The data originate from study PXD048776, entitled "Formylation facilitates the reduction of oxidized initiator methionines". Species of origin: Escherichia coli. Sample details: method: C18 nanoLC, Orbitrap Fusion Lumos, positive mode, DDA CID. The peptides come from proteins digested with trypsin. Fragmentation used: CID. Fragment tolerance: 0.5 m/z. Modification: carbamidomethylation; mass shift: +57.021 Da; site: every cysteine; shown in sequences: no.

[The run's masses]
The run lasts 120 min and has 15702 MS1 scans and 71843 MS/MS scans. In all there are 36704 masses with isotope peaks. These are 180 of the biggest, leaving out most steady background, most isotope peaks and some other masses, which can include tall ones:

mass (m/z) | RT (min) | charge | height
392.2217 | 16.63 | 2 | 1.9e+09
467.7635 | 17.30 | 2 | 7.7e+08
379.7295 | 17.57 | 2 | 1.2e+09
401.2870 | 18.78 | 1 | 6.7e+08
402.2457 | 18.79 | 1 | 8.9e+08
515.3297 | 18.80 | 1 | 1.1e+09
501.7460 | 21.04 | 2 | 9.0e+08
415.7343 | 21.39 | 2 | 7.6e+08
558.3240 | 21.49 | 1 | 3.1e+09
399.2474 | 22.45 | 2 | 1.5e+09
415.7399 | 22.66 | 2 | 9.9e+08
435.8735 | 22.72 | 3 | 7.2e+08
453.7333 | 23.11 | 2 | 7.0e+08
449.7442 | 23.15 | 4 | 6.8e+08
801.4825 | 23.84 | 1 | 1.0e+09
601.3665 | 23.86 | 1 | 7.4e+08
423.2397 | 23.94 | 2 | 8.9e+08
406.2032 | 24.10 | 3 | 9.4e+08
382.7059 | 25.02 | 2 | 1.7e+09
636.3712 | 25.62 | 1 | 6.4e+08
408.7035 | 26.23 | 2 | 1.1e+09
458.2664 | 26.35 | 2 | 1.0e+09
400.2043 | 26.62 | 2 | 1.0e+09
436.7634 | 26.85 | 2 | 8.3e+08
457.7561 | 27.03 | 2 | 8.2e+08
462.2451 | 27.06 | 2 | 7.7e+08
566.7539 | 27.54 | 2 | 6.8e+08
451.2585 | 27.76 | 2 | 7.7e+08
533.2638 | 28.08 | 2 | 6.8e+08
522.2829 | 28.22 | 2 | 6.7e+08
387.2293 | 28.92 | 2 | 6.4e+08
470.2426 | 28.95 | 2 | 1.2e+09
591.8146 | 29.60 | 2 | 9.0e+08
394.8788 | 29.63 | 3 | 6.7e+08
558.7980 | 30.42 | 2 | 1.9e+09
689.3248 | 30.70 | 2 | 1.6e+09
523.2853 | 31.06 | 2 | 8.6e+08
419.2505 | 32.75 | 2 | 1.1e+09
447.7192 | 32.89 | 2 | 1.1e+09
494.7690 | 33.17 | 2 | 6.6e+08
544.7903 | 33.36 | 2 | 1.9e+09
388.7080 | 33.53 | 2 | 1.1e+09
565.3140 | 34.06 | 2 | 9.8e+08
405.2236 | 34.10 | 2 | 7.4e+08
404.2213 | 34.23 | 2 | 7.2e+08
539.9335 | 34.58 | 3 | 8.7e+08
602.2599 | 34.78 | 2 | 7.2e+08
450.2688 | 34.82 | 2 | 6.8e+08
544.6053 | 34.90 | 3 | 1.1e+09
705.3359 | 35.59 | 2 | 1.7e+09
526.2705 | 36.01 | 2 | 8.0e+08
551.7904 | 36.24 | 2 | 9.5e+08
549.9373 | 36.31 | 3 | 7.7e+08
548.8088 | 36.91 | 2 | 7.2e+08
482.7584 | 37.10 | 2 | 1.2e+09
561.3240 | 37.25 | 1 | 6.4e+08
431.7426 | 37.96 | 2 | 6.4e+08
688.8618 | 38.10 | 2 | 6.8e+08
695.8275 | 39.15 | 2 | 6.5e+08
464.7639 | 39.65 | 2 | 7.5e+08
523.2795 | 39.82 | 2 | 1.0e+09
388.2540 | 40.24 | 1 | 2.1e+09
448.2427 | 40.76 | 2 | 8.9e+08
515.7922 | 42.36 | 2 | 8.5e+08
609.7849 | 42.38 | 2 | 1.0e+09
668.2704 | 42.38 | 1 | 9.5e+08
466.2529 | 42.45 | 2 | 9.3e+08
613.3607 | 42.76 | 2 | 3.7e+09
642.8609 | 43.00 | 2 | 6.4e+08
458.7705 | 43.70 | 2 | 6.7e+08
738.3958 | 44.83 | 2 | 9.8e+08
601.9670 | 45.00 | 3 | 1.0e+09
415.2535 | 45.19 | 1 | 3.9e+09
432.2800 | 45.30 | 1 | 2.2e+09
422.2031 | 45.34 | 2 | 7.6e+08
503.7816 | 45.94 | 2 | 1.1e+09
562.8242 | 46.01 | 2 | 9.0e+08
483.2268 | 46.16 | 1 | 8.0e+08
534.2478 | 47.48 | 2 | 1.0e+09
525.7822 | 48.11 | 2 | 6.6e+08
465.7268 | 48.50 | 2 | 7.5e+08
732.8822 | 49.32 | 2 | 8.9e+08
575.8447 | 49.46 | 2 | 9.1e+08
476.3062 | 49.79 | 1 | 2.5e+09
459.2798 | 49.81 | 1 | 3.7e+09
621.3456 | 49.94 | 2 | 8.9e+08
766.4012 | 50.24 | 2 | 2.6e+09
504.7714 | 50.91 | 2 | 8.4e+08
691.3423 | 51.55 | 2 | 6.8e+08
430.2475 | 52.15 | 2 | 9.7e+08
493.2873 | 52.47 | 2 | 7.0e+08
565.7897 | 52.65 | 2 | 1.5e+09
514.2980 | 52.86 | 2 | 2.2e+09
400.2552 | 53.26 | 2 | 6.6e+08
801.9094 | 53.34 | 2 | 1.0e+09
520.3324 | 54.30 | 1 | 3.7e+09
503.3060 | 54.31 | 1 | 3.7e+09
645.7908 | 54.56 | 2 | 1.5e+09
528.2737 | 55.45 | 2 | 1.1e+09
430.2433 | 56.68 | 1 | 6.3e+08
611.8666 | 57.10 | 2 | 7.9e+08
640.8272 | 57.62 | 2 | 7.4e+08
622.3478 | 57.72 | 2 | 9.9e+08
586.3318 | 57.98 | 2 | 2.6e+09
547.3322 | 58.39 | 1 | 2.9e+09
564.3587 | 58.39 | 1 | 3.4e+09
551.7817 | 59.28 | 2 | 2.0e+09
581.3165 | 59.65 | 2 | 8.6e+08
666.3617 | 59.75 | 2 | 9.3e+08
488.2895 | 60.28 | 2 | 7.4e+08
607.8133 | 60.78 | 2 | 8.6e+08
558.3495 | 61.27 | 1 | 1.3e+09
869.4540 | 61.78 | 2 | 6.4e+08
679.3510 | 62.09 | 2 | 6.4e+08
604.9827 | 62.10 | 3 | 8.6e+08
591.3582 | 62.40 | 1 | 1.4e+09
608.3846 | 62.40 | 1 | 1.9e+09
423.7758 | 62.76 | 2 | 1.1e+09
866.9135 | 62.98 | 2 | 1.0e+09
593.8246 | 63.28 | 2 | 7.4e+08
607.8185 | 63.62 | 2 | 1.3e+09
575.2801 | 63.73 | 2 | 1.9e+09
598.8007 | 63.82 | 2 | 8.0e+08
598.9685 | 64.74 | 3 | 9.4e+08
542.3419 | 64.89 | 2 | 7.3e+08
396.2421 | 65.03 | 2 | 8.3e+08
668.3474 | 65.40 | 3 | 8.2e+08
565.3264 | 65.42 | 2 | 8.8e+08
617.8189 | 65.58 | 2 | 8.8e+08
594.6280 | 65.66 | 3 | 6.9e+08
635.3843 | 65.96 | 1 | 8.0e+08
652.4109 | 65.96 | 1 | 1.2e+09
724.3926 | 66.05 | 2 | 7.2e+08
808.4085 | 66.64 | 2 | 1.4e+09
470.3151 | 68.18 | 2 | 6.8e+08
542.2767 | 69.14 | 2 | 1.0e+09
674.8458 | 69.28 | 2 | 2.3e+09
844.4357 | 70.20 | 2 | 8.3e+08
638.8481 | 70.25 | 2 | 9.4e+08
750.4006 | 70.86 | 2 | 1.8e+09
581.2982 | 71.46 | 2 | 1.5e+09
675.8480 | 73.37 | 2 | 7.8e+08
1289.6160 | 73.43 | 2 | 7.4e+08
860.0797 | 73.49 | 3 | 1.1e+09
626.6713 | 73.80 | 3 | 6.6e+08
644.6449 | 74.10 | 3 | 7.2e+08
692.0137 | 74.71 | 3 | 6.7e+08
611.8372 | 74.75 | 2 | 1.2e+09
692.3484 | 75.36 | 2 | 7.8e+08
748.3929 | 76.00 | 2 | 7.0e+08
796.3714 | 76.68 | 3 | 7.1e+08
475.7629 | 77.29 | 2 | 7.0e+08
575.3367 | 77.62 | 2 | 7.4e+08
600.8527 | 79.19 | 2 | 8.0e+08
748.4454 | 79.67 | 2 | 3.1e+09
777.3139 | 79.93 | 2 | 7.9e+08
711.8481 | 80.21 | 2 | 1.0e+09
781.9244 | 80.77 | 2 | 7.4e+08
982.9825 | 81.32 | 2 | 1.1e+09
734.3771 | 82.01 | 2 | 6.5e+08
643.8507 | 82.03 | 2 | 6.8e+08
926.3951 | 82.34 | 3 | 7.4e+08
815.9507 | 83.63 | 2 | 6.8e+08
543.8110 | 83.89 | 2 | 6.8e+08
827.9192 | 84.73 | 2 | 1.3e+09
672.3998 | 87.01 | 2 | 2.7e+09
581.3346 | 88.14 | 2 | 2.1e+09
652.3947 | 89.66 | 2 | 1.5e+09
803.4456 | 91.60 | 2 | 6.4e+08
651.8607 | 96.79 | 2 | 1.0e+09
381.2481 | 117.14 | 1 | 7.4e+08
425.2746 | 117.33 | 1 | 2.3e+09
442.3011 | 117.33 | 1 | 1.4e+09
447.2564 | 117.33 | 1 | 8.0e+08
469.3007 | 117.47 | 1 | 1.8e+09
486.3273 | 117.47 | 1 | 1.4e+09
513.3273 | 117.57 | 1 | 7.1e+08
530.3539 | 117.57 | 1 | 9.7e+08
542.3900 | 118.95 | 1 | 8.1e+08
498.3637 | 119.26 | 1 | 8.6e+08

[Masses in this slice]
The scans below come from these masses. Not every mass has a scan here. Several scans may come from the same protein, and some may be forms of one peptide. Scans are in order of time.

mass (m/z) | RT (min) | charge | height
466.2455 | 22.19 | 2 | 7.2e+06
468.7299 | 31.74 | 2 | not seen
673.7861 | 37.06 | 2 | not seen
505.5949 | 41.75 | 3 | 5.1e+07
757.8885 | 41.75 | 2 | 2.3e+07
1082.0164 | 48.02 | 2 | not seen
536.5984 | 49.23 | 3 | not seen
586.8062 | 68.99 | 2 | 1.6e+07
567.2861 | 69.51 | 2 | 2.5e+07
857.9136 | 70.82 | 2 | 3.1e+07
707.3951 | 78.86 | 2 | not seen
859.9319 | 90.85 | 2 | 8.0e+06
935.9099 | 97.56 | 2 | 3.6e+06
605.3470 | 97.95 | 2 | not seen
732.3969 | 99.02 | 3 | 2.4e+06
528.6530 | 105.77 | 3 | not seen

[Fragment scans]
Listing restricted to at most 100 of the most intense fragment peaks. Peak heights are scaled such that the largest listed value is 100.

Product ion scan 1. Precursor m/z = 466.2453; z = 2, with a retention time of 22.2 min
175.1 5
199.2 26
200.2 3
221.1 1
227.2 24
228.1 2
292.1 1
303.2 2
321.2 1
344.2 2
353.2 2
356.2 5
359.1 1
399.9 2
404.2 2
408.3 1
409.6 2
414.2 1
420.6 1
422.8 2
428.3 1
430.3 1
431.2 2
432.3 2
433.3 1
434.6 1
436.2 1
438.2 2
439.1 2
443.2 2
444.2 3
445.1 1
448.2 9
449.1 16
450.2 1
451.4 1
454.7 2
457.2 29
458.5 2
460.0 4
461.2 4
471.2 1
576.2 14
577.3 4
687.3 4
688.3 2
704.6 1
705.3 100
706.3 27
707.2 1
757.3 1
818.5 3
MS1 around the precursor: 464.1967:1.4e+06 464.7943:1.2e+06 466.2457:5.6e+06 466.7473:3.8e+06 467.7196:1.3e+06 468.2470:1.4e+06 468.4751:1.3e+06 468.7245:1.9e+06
Labelled peaks: 175.1 is y1 | 461.2 is y4 | 576.2 is y5 | 705.3 is y6 | 353.2 is y6²⁺ | 818.5 is y7 | 409.6 is y7²⁺ | 227.2 is b2 | 356.2 is b3 | 444.2 is y4-NH3 | 687.3 is y6-H2O | 199.2 is a2 | 457.2 is precursor-H2O²⁺ | 445.1 is y4-NH3 13C | 577.3 is y5 13C | 706.3 is y6 13C
Candidates:
- LIEDGTQR (99%)
Protein: Prophage repressor CohE (cohE, P75974)

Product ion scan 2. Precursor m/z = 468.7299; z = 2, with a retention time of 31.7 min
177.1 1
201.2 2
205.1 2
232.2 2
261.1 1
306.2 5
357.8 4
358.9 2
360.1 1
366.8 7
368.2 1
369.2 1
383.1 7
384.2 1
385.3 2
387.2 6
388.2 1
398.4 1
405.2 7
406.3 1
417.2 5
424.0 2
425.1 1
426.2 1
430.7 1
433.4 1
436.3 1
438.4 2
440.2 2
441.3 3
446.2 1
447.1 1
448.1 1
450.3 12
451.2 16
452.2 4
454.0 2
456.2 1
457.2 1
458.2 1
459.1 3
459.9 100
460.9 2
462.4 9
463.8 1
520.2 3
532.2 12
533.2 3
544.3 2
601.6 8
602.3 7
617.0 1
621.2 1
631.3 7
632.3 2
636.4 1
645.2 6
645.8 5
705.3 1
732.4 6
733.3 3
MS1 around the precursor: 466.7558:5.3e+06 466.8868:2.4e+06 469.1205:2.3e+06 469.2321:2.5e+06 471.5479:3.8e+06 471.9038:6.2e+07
Labelled peaks: 417.2 is y4 | 532.2 is y5 | 631.3 is y6 | 732.4 is y7 | 366.8 is y7²⁺ | 306.2 is b3 | 405.2 is b4 | 520.2 is b5 | 387.2 is b4-H2O | 459.9 is precursor-H2O²⁺ | 388.2 is b4-H2O 13C | 406.3 is b4 13C | 533.2 is y5 13C | 632.3 is y6 13C | 733.3 is y7 13C
Candidates:
- GFTVDGQGR (99%)
Protein: Isoleucine--tRNA ligase (ileS, P00956)

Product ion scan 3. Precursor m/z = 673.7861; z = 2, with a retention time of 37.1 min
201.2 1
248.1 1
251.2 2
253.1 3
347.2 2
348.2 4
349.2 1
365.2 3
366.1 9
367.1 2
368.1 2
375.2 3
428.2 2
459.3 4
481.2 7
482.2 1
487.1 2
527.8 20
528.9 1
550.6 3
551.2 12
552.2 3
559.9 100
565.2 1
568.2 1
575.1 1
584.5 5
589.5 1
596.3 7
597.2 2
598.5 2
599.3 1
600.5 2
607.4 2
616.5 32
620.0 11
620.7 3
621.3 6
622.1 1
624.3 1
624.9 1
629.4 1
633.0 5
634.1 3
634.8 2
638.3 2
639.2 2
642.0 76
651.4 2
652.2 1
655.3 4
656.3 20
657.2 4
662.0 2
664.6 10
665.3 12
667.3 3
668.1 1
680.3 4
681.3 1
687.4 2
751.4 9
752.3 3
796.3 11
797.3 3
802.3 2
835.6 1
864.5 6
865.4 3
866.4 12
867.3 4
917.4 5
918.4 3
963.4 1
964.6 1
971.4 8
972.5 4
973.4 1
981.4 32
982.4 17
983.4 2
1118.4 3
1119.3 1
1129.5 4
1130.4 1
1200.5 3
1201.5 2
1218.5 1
Labelled peaks: 365.2 is y3 | 551.2 is y4 | 680.3 is y5 | 751.4 is y6 | 866.4 is y7 | 981.4 is y8 | 1118.4 is y9 | 559.9 is y9²⁺ | 616.5 is y10²⁺ | 366.1 is b3 | 481.2 is b4 | 596.3 is b5 | 667.3 is b6 | 796.3 is b7 | 982.4 is b8 | 1129.5 is b9 | 1200.5 is b10 | 639.2 is a6 | 664.6 is precursor-H2O²⁺ | 367.1 is b3 13C | 482.2 is b4 13C | 552.2 is y4 13C | 597.2 is b5 13C | 668.1 is b6 13C | 681.3 is y5 13C | 752.3 is y6 13C | 797.3 is b7 13C | 867.3 is y7 13C | 983.4 is b8 13C | 1119.3 is y9 13C | 1130.4 is b9 13C | 1201.5 is b10 13C
Candidates:
- DLHDDAEWM(ox)AK (99%)
Protein: Oxygen-insensitive NAD(P)H nitroreductase (nfsB, P38489)

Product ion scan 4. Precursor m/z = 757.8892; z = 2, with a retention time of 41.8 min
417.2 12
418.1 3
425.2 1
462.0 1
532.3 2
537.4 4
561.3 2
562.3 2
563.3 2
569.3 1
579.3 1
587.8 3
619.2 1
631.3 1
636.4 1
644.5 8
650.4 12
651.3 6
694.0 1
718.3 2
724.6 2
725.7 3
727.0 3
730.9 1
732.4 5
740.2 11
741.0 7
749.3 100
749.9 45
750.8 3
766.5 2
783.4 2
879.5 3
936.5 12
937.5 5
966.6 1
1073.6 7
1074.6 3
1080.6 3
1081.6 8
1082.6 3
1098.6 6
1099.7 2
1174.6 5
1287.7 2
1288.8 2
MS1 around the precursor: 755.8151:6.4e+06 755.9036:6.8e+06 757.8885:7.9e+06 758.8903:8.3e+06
Relative to scan 2, the neutral mass is about 578.32 Da heavier. The peaks in common include scan 2's y4, y5, y6 and y7. Shifted by that mass: scan 2's b5 to 1098.6 (b10 here).
Labelled peaks: 417.2 is y4 | 532.3 is y5 | 631.3 is y6 | 732.4 is y7 | 879.5 is y8 | 936.5 is y9 | 1073.6 is y10 | 537.4 is y10²⁺ | 1174.6 is y11 | 587.8 is y11²⁺ | 644.5 is y12²⁺ | 636.4 is b6 | 1098.6 is b10 | 562.3 is b5-NH3 | 1080.6 is b10-H2O | 1081.6 is b10-NH3 | 749.3 is precursor-H2O²⁺ | 418.1 is y4 13C | 937.5 is y9 13C | 1074.6 is y10 13C | 1082.6 is b10-NH3 13C | 1099.7 is b10 13C
Candidates:
- QVLTHGFTVDGQGR (99%)
Protein: Isoleucine--tRNA ligase (ileS, P00956)

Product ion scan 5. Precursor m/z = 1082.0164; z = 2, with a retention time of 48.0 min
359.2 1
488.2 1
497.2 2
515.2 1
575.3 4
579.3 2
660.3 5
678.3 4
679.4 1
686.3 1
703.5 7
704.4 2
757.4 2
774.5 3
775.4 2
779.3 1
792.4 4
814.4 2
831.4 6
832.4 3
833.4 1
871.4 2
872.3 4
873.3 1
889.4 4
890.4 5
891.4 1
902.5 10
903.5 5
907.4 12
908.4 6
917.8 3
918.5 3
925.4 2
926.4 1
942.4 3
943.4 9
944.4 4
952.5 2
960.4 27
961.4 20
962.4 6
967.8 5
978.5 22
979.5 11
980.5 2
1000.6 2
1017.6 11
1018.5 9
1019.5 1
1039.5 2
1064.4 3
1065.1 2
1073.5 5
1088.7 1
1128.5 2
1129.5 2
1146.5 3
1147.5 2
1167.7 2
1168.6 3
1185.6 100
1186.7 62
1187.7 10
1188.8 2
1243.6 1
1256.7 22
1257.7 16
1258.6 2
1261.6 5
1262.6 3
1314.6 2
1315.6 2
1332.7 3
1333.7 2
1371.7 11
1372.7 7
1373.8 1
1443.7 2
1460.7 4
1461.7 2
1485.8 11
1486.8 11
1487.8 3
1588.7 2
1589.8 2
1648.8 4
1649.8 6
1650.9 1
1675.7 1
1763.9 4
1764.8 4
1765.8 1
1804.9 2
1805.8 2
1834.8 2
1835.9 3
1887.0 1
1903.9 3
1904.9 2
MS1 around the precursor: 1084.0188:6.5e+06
Labelled peaks: 575.3 is y5 | 703.5 is y6 | 831.4 is y7 | 902.5 is y8 | 1017.6 is y9 | 1185.6 is y11 | 1256.7 is y12 | 1371.7 is y13 | 1485.8 is y14 | 1648.8 is y15 | 1763.9 is y16 | 1834.8 is y17 | 678.3 is b7 | 792.4 is b8 | 907.4 is b9 | 978.5 is b10 | 1146.5 is b12 | 1261.6 is b13 | 1332.7 is b14 | 1460.7 is b15 | 1588.7 is b16 | 1675.7 is b17 | 1903.9 is b19 | 1167.7 is y11-H2O | 1168.6 is y11-NH3 | 497.2 is b6-H2O | 660.3 is b7-H2O | 774.5 is b8-H2O | 889.4 is b9-H2O | 890.4 is b9-NH3 | 960.4 is b10-H2O | 1243.6 is b13-H2O | 1314.6 is b14-H2O | 679.4 is b7 13C | 704.4 is y6 13C | 832.4 is y7 13C | 891.4 is b9-NH3 13C | 903.5 is y8 13C | 908.4 is b9 13C | 979.5 is b10 13C | 1018.5 is y9 13C | 1147.5 is b12 13C | 1186.7 is y11 13C | 1257.7 is y12 13C | 1262.6 is b13 13C | 1333.7 is b14 13C | 1372.7 is y13 13C | 1461.7 is b15 13C | 1486.8 is y14 13C | 1589.8 is b16 13C | 1764.8 is y16 13C | 1835.9 is y17 13C | 1904.9 is b19 13C
Candidates:
- GATVADYNDAPADAQQSEVLK (99%)
Protein: Isoleucine--tRNA ligase (ileS, P00956)

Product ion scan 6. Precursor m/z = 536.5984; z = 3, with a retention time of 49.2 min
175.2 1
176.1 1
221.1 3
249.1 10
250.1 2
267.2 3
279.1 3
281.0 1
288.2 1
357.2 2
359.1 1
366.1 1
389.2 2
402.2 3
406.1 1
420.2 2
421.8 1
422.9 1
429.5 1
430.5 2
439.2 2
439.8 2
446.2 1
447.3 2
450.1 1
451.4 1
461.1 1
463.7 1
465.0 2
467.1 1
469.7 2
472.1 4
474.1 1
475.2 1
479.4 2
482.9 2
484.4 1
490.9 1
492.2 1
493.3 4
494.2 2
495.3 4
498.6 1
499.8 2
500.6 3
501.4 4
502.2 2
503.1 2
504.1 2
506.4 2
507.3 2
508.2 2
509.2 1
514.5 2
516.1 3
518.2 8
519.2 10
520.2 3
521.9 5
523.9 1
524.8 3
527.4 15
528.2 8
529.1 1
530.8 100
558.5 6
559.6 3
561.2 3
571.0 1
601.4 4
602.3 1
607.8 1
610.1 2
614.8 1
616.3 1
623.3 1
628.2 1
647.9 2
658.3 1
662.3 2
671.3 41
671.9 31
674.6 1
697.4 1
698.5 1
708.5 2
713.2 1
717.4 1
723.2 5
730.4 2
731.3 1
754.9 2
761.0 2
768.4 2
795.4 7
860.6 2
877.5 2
Labelled peaks: 601.4 is y5 | 558.5 is y9²⁺ | 671.3 is y11²⁺ | 267.2 is b2 | 493.3 is b4 | 249.1 is b2-H2O | 530.8 is precursor-H2O³⁺ | 494.2 is b4 13C | 602.3 is y5 13C
Candidates:
- EHPETHFEELALR (99%)
Protein: Bifunctional aldehyde-alcohol dehydrogenase AdhE (adhE, P0A9Q8)

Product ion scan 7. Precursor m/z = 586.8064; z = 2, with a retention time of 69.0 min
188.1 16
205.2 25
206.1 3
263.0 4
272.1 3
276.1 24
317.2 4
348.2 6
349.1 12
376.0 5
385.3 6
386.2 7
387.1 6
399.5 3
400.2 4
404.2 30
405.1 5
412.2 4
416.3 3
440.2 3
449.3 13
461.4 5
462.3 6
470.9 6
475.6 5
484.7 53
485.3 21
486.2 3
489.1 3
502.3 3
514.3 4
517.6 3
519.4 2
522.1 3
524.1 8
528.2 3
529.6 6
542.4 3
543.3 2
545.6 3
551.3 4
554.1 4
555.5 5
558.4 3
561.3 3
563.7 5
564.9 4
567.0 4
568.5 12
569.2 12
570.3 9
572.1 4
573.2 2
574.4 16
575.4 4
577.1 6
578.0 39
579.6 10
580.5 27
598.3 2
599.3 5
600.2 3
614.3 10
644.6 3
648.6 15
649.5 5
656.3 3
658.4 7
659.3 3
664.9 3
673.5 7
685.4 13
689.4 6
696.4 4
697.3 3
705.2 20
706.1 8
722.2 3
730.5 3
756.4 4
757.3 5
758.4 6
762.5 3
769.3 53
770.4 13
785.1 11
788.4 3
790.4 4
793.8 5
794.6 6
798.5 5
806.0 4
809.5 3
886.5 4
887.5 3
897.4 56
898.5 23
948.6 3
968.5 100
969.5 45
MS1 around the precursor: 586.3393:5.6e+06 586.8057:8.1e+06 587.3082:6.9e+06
Labelled peaks: 205.2 is y1 | 276.1 is y2 | 404.2 is y3 | 574.4 is y5 | 689.4 is y6 | 788.4 is y7 | 599.3 is b5 | 656.3 is b6 | 769.3 is b7 | 897.4 is b8 | 449.3 is b8²⁺ | 968.5 is b9 | 484.7 is b9²⁺ | 188.1 is y1-NH3 | 386.2 is y3-H2O | 578.0 is precursor-H2O²⁺ | 405.1 is y3 13C | 575.4 is y5 13C | 770.4 is b7 13C | 898.5 is b8 13C | 969.5 is b9 13C
Candidates:
- RVEVDGIQAW (99%)
Protein: Isoleucine--tRNA ligase (ileS, P00956)

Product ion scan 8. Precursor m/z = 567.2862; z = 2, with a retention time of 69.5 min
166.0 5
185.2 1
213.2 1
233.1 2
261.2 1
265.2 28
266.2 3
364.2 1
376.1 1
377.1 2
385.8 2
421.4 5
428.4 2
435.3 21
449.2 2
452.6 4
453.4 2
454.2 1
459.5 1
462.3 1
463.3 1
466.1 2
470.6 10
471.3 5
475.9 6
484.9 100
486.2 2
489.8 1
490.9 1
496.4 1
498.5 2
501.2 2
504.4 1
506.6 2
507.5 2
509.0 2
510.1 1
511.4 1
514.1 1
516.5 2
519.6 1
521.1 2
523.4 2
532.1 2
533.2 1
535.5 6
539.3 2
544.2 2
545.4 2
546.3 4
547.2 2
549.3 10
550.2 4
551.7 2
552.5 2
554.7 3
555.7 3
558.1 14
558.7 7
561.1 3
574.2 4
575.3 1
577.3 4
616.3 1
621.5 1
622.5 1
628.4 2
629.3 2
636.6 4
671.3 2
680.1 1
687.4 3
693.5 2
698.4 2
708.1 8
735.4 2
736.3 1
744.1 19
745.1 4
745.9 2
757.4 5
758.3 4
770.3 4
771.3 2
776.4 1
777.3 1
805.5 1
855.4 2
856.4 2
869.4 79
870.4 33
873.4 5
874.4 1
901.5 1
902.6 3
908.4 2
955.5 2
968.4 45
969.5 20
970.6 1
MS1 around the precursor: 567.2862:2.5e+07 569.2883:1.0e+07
Labelled peaks: 166.0 is y1 | 265.2 is y2 | 687.4 is y6 | 873.4 is y8 | 671.3 is b6 | 770.3 is b7 | 869.4 is b8 | 435.3 is b8²⁺ | 968.4 is b9 | 484.9 is b9²⁺ or y9-H2O²⁺ | 558.1 is precursor-H2O²⁺ | 771.3 is b7 13C | 870.4 is b8 13C | 874.4 is y8 13C | 969.5 is b9 13C
Candidates:
- M(ox)LDASHVVVF (99%)
Protein: Oxygen-insensitive NAD(P)H nitroreductase (nfsB, P38489)

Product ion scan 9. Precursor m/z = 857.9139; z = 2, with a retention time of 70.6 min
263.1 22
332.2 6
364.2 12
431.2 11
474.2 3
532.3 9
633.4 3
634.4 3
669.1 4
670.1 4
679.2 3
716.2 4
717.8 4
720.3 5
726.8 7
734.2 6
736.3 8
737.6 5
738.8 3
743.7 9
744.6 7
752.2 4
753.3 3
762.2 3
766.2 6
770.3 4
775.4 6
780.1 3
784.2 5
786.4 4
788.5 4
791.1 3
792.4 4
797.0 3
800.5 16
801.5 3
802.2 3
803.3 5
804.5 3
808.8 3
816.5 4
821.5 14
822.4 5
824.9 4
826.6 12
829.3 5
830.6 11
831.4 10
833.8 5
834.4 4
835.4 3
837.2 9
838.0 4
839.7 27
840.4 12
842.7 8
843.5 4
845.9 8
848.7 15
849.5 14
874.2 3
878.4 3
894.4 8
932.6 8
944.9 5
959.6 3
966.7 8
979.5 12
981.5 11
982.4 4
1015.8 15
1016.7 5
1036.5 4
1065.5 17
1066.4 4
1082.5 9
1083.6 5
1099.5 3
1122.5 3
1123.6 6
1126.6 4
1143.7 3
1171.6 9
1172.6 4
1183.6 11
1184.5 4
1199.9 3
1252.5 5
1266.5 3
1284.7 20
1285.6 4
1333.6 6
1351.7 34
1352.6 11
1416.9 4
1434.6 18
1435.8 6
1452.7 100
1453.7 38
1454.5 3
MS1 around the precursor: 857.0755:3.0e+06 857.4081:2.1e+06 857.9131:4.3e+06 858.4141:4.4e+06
Labelled peaks: 263.1 is y2 | 364.2 is y3 | 736.3 is y7 | 894.4 is y9 | 981.5 is y10 | 1082.5 is y11 | 1183.6 is y12 | 1284.7 is y13 | 332.2 is b3 | 431.2 is b4 | 532.3 is b5 | 633.4 is b6 | 821.5 is b8 | 878.4 is b9 | 979.5 is b10 | 1036.5 is b11 | 1123.6 is b12 | 1351.7 is b14 | 1452.7 is b15 | 1266.5 is y13-H2O | 1333.6 is b14-H2O | 1434.6 is b15-H2O | 848.7 is precursor-H2O²⁺ | 822.4 is b8 13C | 982.4 is y10 13C | 1083.6 is y11 13C | 1184.5 is y12 13C | 1285.6 is y13 13C | 1352.6 is b14 13C | 1435.8 is b15-H2O 13C | 1453.7 is b15 13C
Candidates:
- M(ox)IAVTTTSGTGSEVTPF (99%)
Protein: Bifunctional aldehyde-alcohol dehydrogenase AdhE (adhE, P0A9Q8)

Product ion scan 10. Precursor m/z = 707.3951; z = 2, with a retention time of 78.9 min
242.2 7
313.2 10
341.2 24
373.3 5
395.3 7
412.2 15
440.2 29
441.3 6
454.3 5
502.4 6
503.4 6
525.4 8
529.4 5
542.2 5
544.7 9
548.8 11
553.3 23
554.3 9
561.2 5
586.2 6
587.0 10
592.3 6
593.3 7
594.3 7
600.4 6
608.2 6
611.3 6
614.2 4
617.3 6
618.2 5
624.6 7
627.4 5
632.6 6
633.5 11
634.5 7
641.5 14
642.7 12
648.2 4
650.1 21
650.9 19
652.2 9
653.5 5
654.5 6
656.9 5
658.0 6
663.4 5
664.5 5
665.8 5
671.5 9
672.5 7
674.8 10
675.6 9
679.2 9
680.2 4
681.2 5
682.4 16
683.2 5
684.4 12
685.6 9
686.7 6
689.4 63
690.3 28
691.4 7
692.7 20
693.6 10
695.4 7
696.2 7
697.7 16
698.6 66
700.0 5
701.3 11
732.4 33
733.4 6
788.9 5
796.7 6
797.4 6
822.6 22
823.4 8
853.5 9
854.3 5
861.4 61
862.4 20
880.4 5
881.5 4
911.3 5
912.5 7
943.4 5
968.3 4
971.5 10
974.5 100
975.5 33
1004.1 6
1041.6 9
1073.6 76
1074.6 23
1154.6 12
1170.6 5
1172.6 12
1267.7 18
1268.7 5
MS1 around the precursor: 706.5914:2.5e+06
Labelled peaks: 373.3 is y3 | 502.4 is y4 | 617.3 is y5 | 732.4 is y6 | 861.4 is y7 | 974.5 is y8 | 1073.6 is y9 | 1172.6 is y10 | 587.0 is y10²⁺ | 341.2 is b4 | 440.2 is b5 | 553.3 is b6 | 682.4 is b7 | 797.4 is b8 | 912.5 is b9 | 1041.6 is b10 | 1154.6 is b11 | 1267.7 is b12 | 600.4 is y5-NH3 | 313.2 is a4 | 412.2 is a5 | 525.4 is a6 | 698.6 is precursor-H2O²⁺ | 441.3 is b5 13C | 554.3 is b6 13C | 683.2 is b7 13C | 733.4 is y6 13C | 862.4 is y7 13C | 975.5 is y8 13C | 1074.6 is y9 13C
Candidates:
- AGLVVIEDDEILK (99%)
Protein: Multicopper oxidase CueO (cueO, Q8X947)

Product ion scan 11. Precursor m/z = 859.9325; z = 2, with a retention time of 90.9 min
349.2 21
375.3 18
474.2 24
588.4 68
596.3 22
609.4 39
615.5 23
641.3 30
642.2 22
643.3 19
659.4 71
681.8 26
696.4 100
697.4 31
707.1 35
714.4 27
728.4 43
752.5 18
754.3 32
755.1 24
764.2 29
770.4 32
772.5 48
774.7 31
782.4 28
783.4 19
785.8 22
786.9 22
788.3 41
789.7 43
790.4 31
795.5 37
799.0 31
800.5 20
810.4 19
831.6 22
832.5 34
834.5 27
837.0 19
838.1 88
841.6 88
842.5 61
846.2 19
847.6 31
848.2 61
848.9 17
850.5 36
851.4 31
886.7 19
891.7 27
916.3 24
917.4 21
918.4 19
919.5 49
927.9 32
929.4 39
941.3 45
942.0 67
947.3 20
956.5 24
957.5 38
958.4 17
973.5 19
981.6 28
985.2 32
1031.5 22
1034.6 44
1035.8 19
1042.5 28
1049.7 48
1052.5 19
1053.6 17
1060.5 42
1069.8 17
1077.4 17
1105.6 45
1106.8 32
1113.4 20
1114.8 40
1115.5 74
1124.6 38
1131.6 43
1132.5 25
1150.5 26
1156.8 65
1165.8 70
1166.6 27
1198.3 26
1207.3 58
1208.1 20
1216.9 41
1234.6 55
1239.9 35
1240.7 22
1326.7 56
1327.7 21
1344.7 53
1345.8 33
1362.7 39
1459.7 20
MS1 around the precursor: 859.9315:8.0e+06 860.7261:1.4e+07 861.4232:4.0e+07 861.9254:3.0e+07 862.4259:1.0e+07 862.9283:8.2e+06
Labelled peaks: 375.3 is y3 | 474.2 is y4 | 588.4 is y5 | 659.4 is y6 | 772.5 is y7 | 919.5 is y8 | 1034.6 is y9 | 1105.6 is y10 | 1234.6 is y11 | 1362.7 is y12 | 681.8 is y12²⁺ | 795.5 is y15²⁺ | 800.5 is b8 | 947.3 is b9 | 1060.5 is b10 | 1131.6 is b11 | 1344.7 is b13 | 1459.7 is b14 | 596.3 is b6-H2O | 782.4 is b8-H2O | 1042.5 is b10-H2O | 1035.8 is y9 13C | 1106.8 is y10 13C | 1132.5 is b11 13C | 1345.8 is b13 13C
Candidates:
- EAGVQEADFLANVDKL (99%)
Protein: Bifunctional aldehyde-alcohol dehydrogenase AdhE (adhE, P0A9Q8)

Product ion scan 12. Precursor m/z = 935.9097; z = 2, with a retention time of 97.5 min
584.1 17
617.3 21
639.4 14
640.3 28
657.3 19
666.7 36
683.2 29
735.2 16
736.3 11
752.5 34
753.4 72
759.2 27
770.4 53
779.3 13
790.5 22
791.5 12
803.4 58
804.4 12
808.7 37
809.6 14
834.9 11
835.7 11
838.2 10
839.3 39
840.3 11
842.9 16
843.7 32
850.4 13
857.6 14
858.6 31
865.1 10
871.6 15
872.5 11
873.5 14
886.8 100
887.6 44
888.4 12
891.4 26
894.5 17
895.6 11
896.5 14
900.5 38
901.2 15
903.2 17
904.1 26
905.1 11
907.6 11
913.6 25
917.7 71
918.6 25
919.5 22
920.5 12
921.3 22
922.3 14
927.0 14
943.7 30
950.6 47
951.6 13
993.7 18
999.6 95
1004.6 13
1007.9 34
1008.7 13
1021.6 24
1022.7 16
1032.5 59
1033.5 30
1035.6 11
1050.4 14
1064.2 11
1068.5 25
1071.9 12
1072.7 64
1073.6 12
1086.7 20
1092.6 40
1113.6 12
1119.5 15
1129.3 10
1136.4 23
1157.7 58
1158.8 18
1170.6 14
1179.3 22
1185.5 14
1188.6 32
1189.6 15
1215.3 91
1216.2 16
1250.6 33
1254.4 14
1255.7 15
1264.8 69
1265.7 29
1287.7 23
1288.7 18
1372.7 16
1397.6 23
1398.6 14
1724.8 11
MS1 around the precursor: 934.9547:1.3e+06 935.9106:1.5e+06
Labelled peaks: 617.3 is y5 | 803.4 is y6 | 950.6 is y7 | 1021.6 is y8 | 1136.4 is y9 | 1250.6 is y10 | 1397.6 is y11 | 842.9 is y14²⁺ | 900.5 is y15²⁺ | 735.2 is b7 | 850.4 is b8 | 921.3 is b9 | 1068.5 is b10 | 1254.4 is b11 | 1724.8 is b15 | 1119.5 is y9-NH3 | 903.2 is b9-H2O | 1050.4 is b10-H2O | 927.0 is precursor-H2O²⁺ | 804.4 is y6 13C | 922.3 is b9 13C | 951.6 is y7 13C | 1022.7 is y8 13C | 1398.6 is y11 13C
Candidates:
- ADSEAM(ox)NDAFWDELLK (99%)
Protein: Isoleucine--tRNA ligase (ileS, P00956)

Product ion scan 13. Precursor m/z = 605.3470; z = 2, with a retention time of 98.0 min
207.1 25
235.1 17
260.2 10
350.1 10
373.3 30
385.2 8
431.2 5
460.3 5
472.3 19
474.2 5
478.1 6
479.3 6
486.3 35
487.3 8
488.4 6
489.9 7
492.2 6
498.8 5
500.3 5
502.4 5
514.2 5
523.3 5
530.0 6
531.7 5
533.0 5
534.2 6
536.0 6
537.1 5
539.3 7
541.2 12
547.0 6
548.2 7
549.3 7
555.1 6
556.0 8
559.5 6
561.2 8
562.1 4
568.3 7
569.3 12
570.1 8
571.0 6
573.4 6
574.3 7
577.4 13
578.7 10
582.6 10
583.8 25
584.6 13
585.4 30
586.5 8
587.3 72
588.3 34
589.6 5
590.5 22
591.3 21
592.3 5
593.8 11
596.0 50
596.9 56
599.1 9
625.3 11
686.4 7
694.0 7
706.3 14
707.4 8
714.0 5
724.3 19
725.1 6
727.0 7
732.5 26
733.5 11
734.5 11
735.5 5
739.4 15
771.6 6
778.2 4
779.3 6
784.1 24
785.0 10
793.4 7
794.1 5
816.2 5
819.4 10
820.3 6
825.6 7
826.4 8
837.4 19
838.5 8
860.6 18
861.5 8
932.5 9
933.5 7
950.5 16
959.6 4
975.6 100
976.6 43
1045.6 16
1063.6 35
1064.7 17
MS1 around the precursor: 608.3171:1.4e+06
Labelled peaks: 260.2 is y2 | 373.3 is y3 | 486.3 is y4 | 585.4 is y5 | 732.5 is y6 | 860.6 is y7 | 975.6 is y8 | 235.1 is b2 | 350.1 is b3 | 478.1 is b4 | 625.3 is b5 | 724.3 is b6 | 837.4 is b7 | 950.5 is b8 | 1063.6 is b9 | 706.3 is b6-H2O | 819.4 is b7-H2O | 932.5 is b8-H2O | 1045.6 is b9-H2O | 207.1 is a2 | 596.0 is precursor-H2O²⁺ | 487.3 is y4 13C | 586.5 is y5 13C | 725.1 is b6 13C | 733.5 is y6 13C | 838.5 is b7 13C | 861.5 is y7 13C | 976.6 is y8 13C | 1064.7 is b9 13C
Candidates:
- SFDQFVILLK (99%)
Protein: RNA-binding protein Hfq (hfq, P0A6X5)

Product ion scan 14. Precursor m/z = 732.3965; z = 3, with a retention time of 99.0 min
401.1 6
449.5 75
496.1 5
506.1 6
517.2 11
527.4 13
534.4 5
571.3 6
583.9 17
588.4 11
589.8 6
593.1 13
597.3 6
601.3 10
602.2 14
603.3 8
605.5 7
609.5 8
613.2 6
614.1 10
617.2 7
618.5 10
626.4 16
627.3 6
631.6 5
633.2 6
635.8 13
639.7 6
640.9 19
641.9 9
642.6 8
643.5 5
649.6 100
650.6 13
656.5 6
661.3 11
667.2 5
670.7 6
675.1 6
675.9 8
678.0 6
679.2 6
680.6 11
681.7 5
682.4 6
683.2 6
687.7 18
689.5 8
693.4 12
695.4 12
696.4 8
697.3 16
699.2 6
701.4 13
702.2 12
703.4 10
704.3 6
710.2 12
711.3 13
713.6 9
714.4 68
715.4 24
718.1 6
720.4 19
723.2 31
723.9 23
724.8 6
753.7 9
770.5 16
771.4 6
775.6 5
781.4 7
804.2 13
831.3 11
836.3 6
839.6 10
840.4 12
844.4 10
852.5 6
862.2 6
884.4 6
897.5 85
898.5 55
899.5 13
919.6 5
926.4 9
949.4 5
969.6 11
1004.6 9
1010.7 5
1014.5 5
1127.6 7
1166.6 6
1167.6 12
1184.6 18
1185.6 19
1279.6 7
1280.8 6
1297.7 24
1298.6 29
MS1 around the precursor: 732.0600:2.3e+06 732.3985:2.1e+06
Labelled peaks: no ion series assigned
Candidates: none found

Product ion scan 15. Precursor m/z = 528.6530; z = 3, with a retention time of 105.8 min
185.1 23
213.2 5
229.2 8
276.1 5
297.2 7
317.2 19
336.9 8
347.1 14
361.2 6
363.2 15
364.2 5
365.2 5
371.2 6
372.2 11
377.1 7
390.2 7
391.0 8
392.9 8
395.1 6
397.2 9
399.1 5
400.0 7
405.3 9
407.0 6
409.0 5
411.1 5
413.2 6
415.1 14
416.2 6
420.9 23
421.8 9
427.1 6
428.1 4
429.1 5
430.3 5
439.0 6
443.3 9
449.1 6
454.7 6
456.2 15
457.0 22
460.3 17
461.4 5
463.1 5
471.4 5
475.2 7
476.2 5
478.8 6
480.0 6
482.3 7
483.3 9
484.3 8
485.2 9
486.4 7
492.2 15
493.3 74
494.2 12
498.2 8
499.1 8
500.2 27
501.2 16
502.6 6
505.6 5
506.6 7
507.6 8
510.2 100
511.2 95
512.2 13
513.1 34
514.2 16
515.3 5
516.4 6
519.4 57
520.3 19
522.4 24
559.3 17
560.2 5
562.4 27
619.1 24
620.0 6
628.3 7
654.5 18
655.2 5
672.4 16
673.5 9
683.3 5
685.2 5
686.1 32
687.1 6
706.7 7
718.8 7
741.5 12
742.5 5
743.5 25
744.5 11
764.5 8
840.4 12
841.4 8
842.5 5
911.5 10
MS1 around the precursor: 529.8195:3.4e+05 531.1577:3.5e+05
Labelled peaks: 276.1 is y2 | 347.1 is y3 | 460.3 is y4 | 559.3 is y5 | 672.4 is y6 | 336.9 is y6²⁺ | 743.5 is y7 | 372.2 is y7²⁺ | 686.1 is y13²⁺ | 213.2 is b2 | 499.1 is b5 | 628.3 is b6 | 741.5 is b7 | 840.4 is b8 | 420.9 is b8²⁺ | 911.5 is b9 | 456.2 is b9²⁺ | 513.1 is b10²⁺ | 562.4 is b11²⁺ | 619.1 is b12²⁺ | 443.3 is y4-NH3 | 185.1 is a2 | 654.5 is b13²⁺ or y6-H2O | 522.4 is precursor-H2O³⁺ | 461.4 is y4 13C | 560.2 is y5 13C | 673.5 is y6 13C | 744.5 is y7 13C | 841.4 is b8 13C
Candidates:
- VIGTQELVAIVLAEK selected as M+1 (99%)
Protein: Altronate oxidoreductase (uxaB, P0A6L8)

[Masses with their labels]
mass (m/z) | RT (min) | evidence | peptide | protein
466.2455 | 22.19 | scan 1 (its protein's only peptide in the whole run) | LIEDGTQR | cohE (rests on one peptide)
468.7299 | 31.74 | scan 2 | GFTVDGQGR | ileS
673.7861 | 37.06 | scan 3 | DLHDDAEWM(ox)AK | nfsB
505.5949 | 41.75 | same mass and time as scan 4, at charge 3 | QVLTHGFTVDGQGR | ileS
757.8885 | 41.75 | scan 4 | QVLTHGFTVDGQGR | ileS
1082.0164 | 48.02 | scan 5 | GATVADYNDAPADAQQSEVLK | ileS
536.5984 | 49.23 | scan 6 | EHPETHFEELALR | adhE
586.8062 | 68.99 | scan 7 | RVEVDGIQAW | ileS
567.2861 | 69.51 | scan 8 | M(ox)LDASHVVVF | nfsB
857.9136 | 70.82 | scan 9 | M(ox)IAVTTTSGTGSEVTPF | adhE
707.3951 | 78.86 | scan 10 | AGLVVIEDDEILK | cueO
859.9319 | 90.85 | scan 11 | EAGVQEADFLANVDKL | adhE
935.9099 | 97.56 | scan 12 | ADSEAM(ox)NDAFWDELLK | ileS
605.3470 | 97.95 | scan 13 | SFDQFVILLK | hfq
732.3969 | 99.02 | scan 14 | unknown | -
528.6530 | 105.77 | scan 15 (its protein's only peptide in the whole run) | VIGTQELVAIVLAEK selected as M+1 | uxaB (rests on one peptide)

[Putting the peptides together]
- Scans 2, 4, 5, 7 and 12: 5 peptides of Isoleucine--tRNA ligase (ileS, P00956). These scans cover residues 499-508, 588-601, 799-814 and 867-887 of its 938 residues.
- Scans 3 and 8: 2 peptides of Oxygen-insensitive NAD(P)H nitroreductase (nfsB, P38489). These scans cover residues 75-84 and 131-141 of its 217 residues.
- Scans 6, 9 and 11: 3 peptides of Bifunctional aldehyde-alcohol dehydrogenase AdhE (adhE, P0A9Q8). These scans cover residues 560-572, 592-608 and 817-832 of its 891 residues.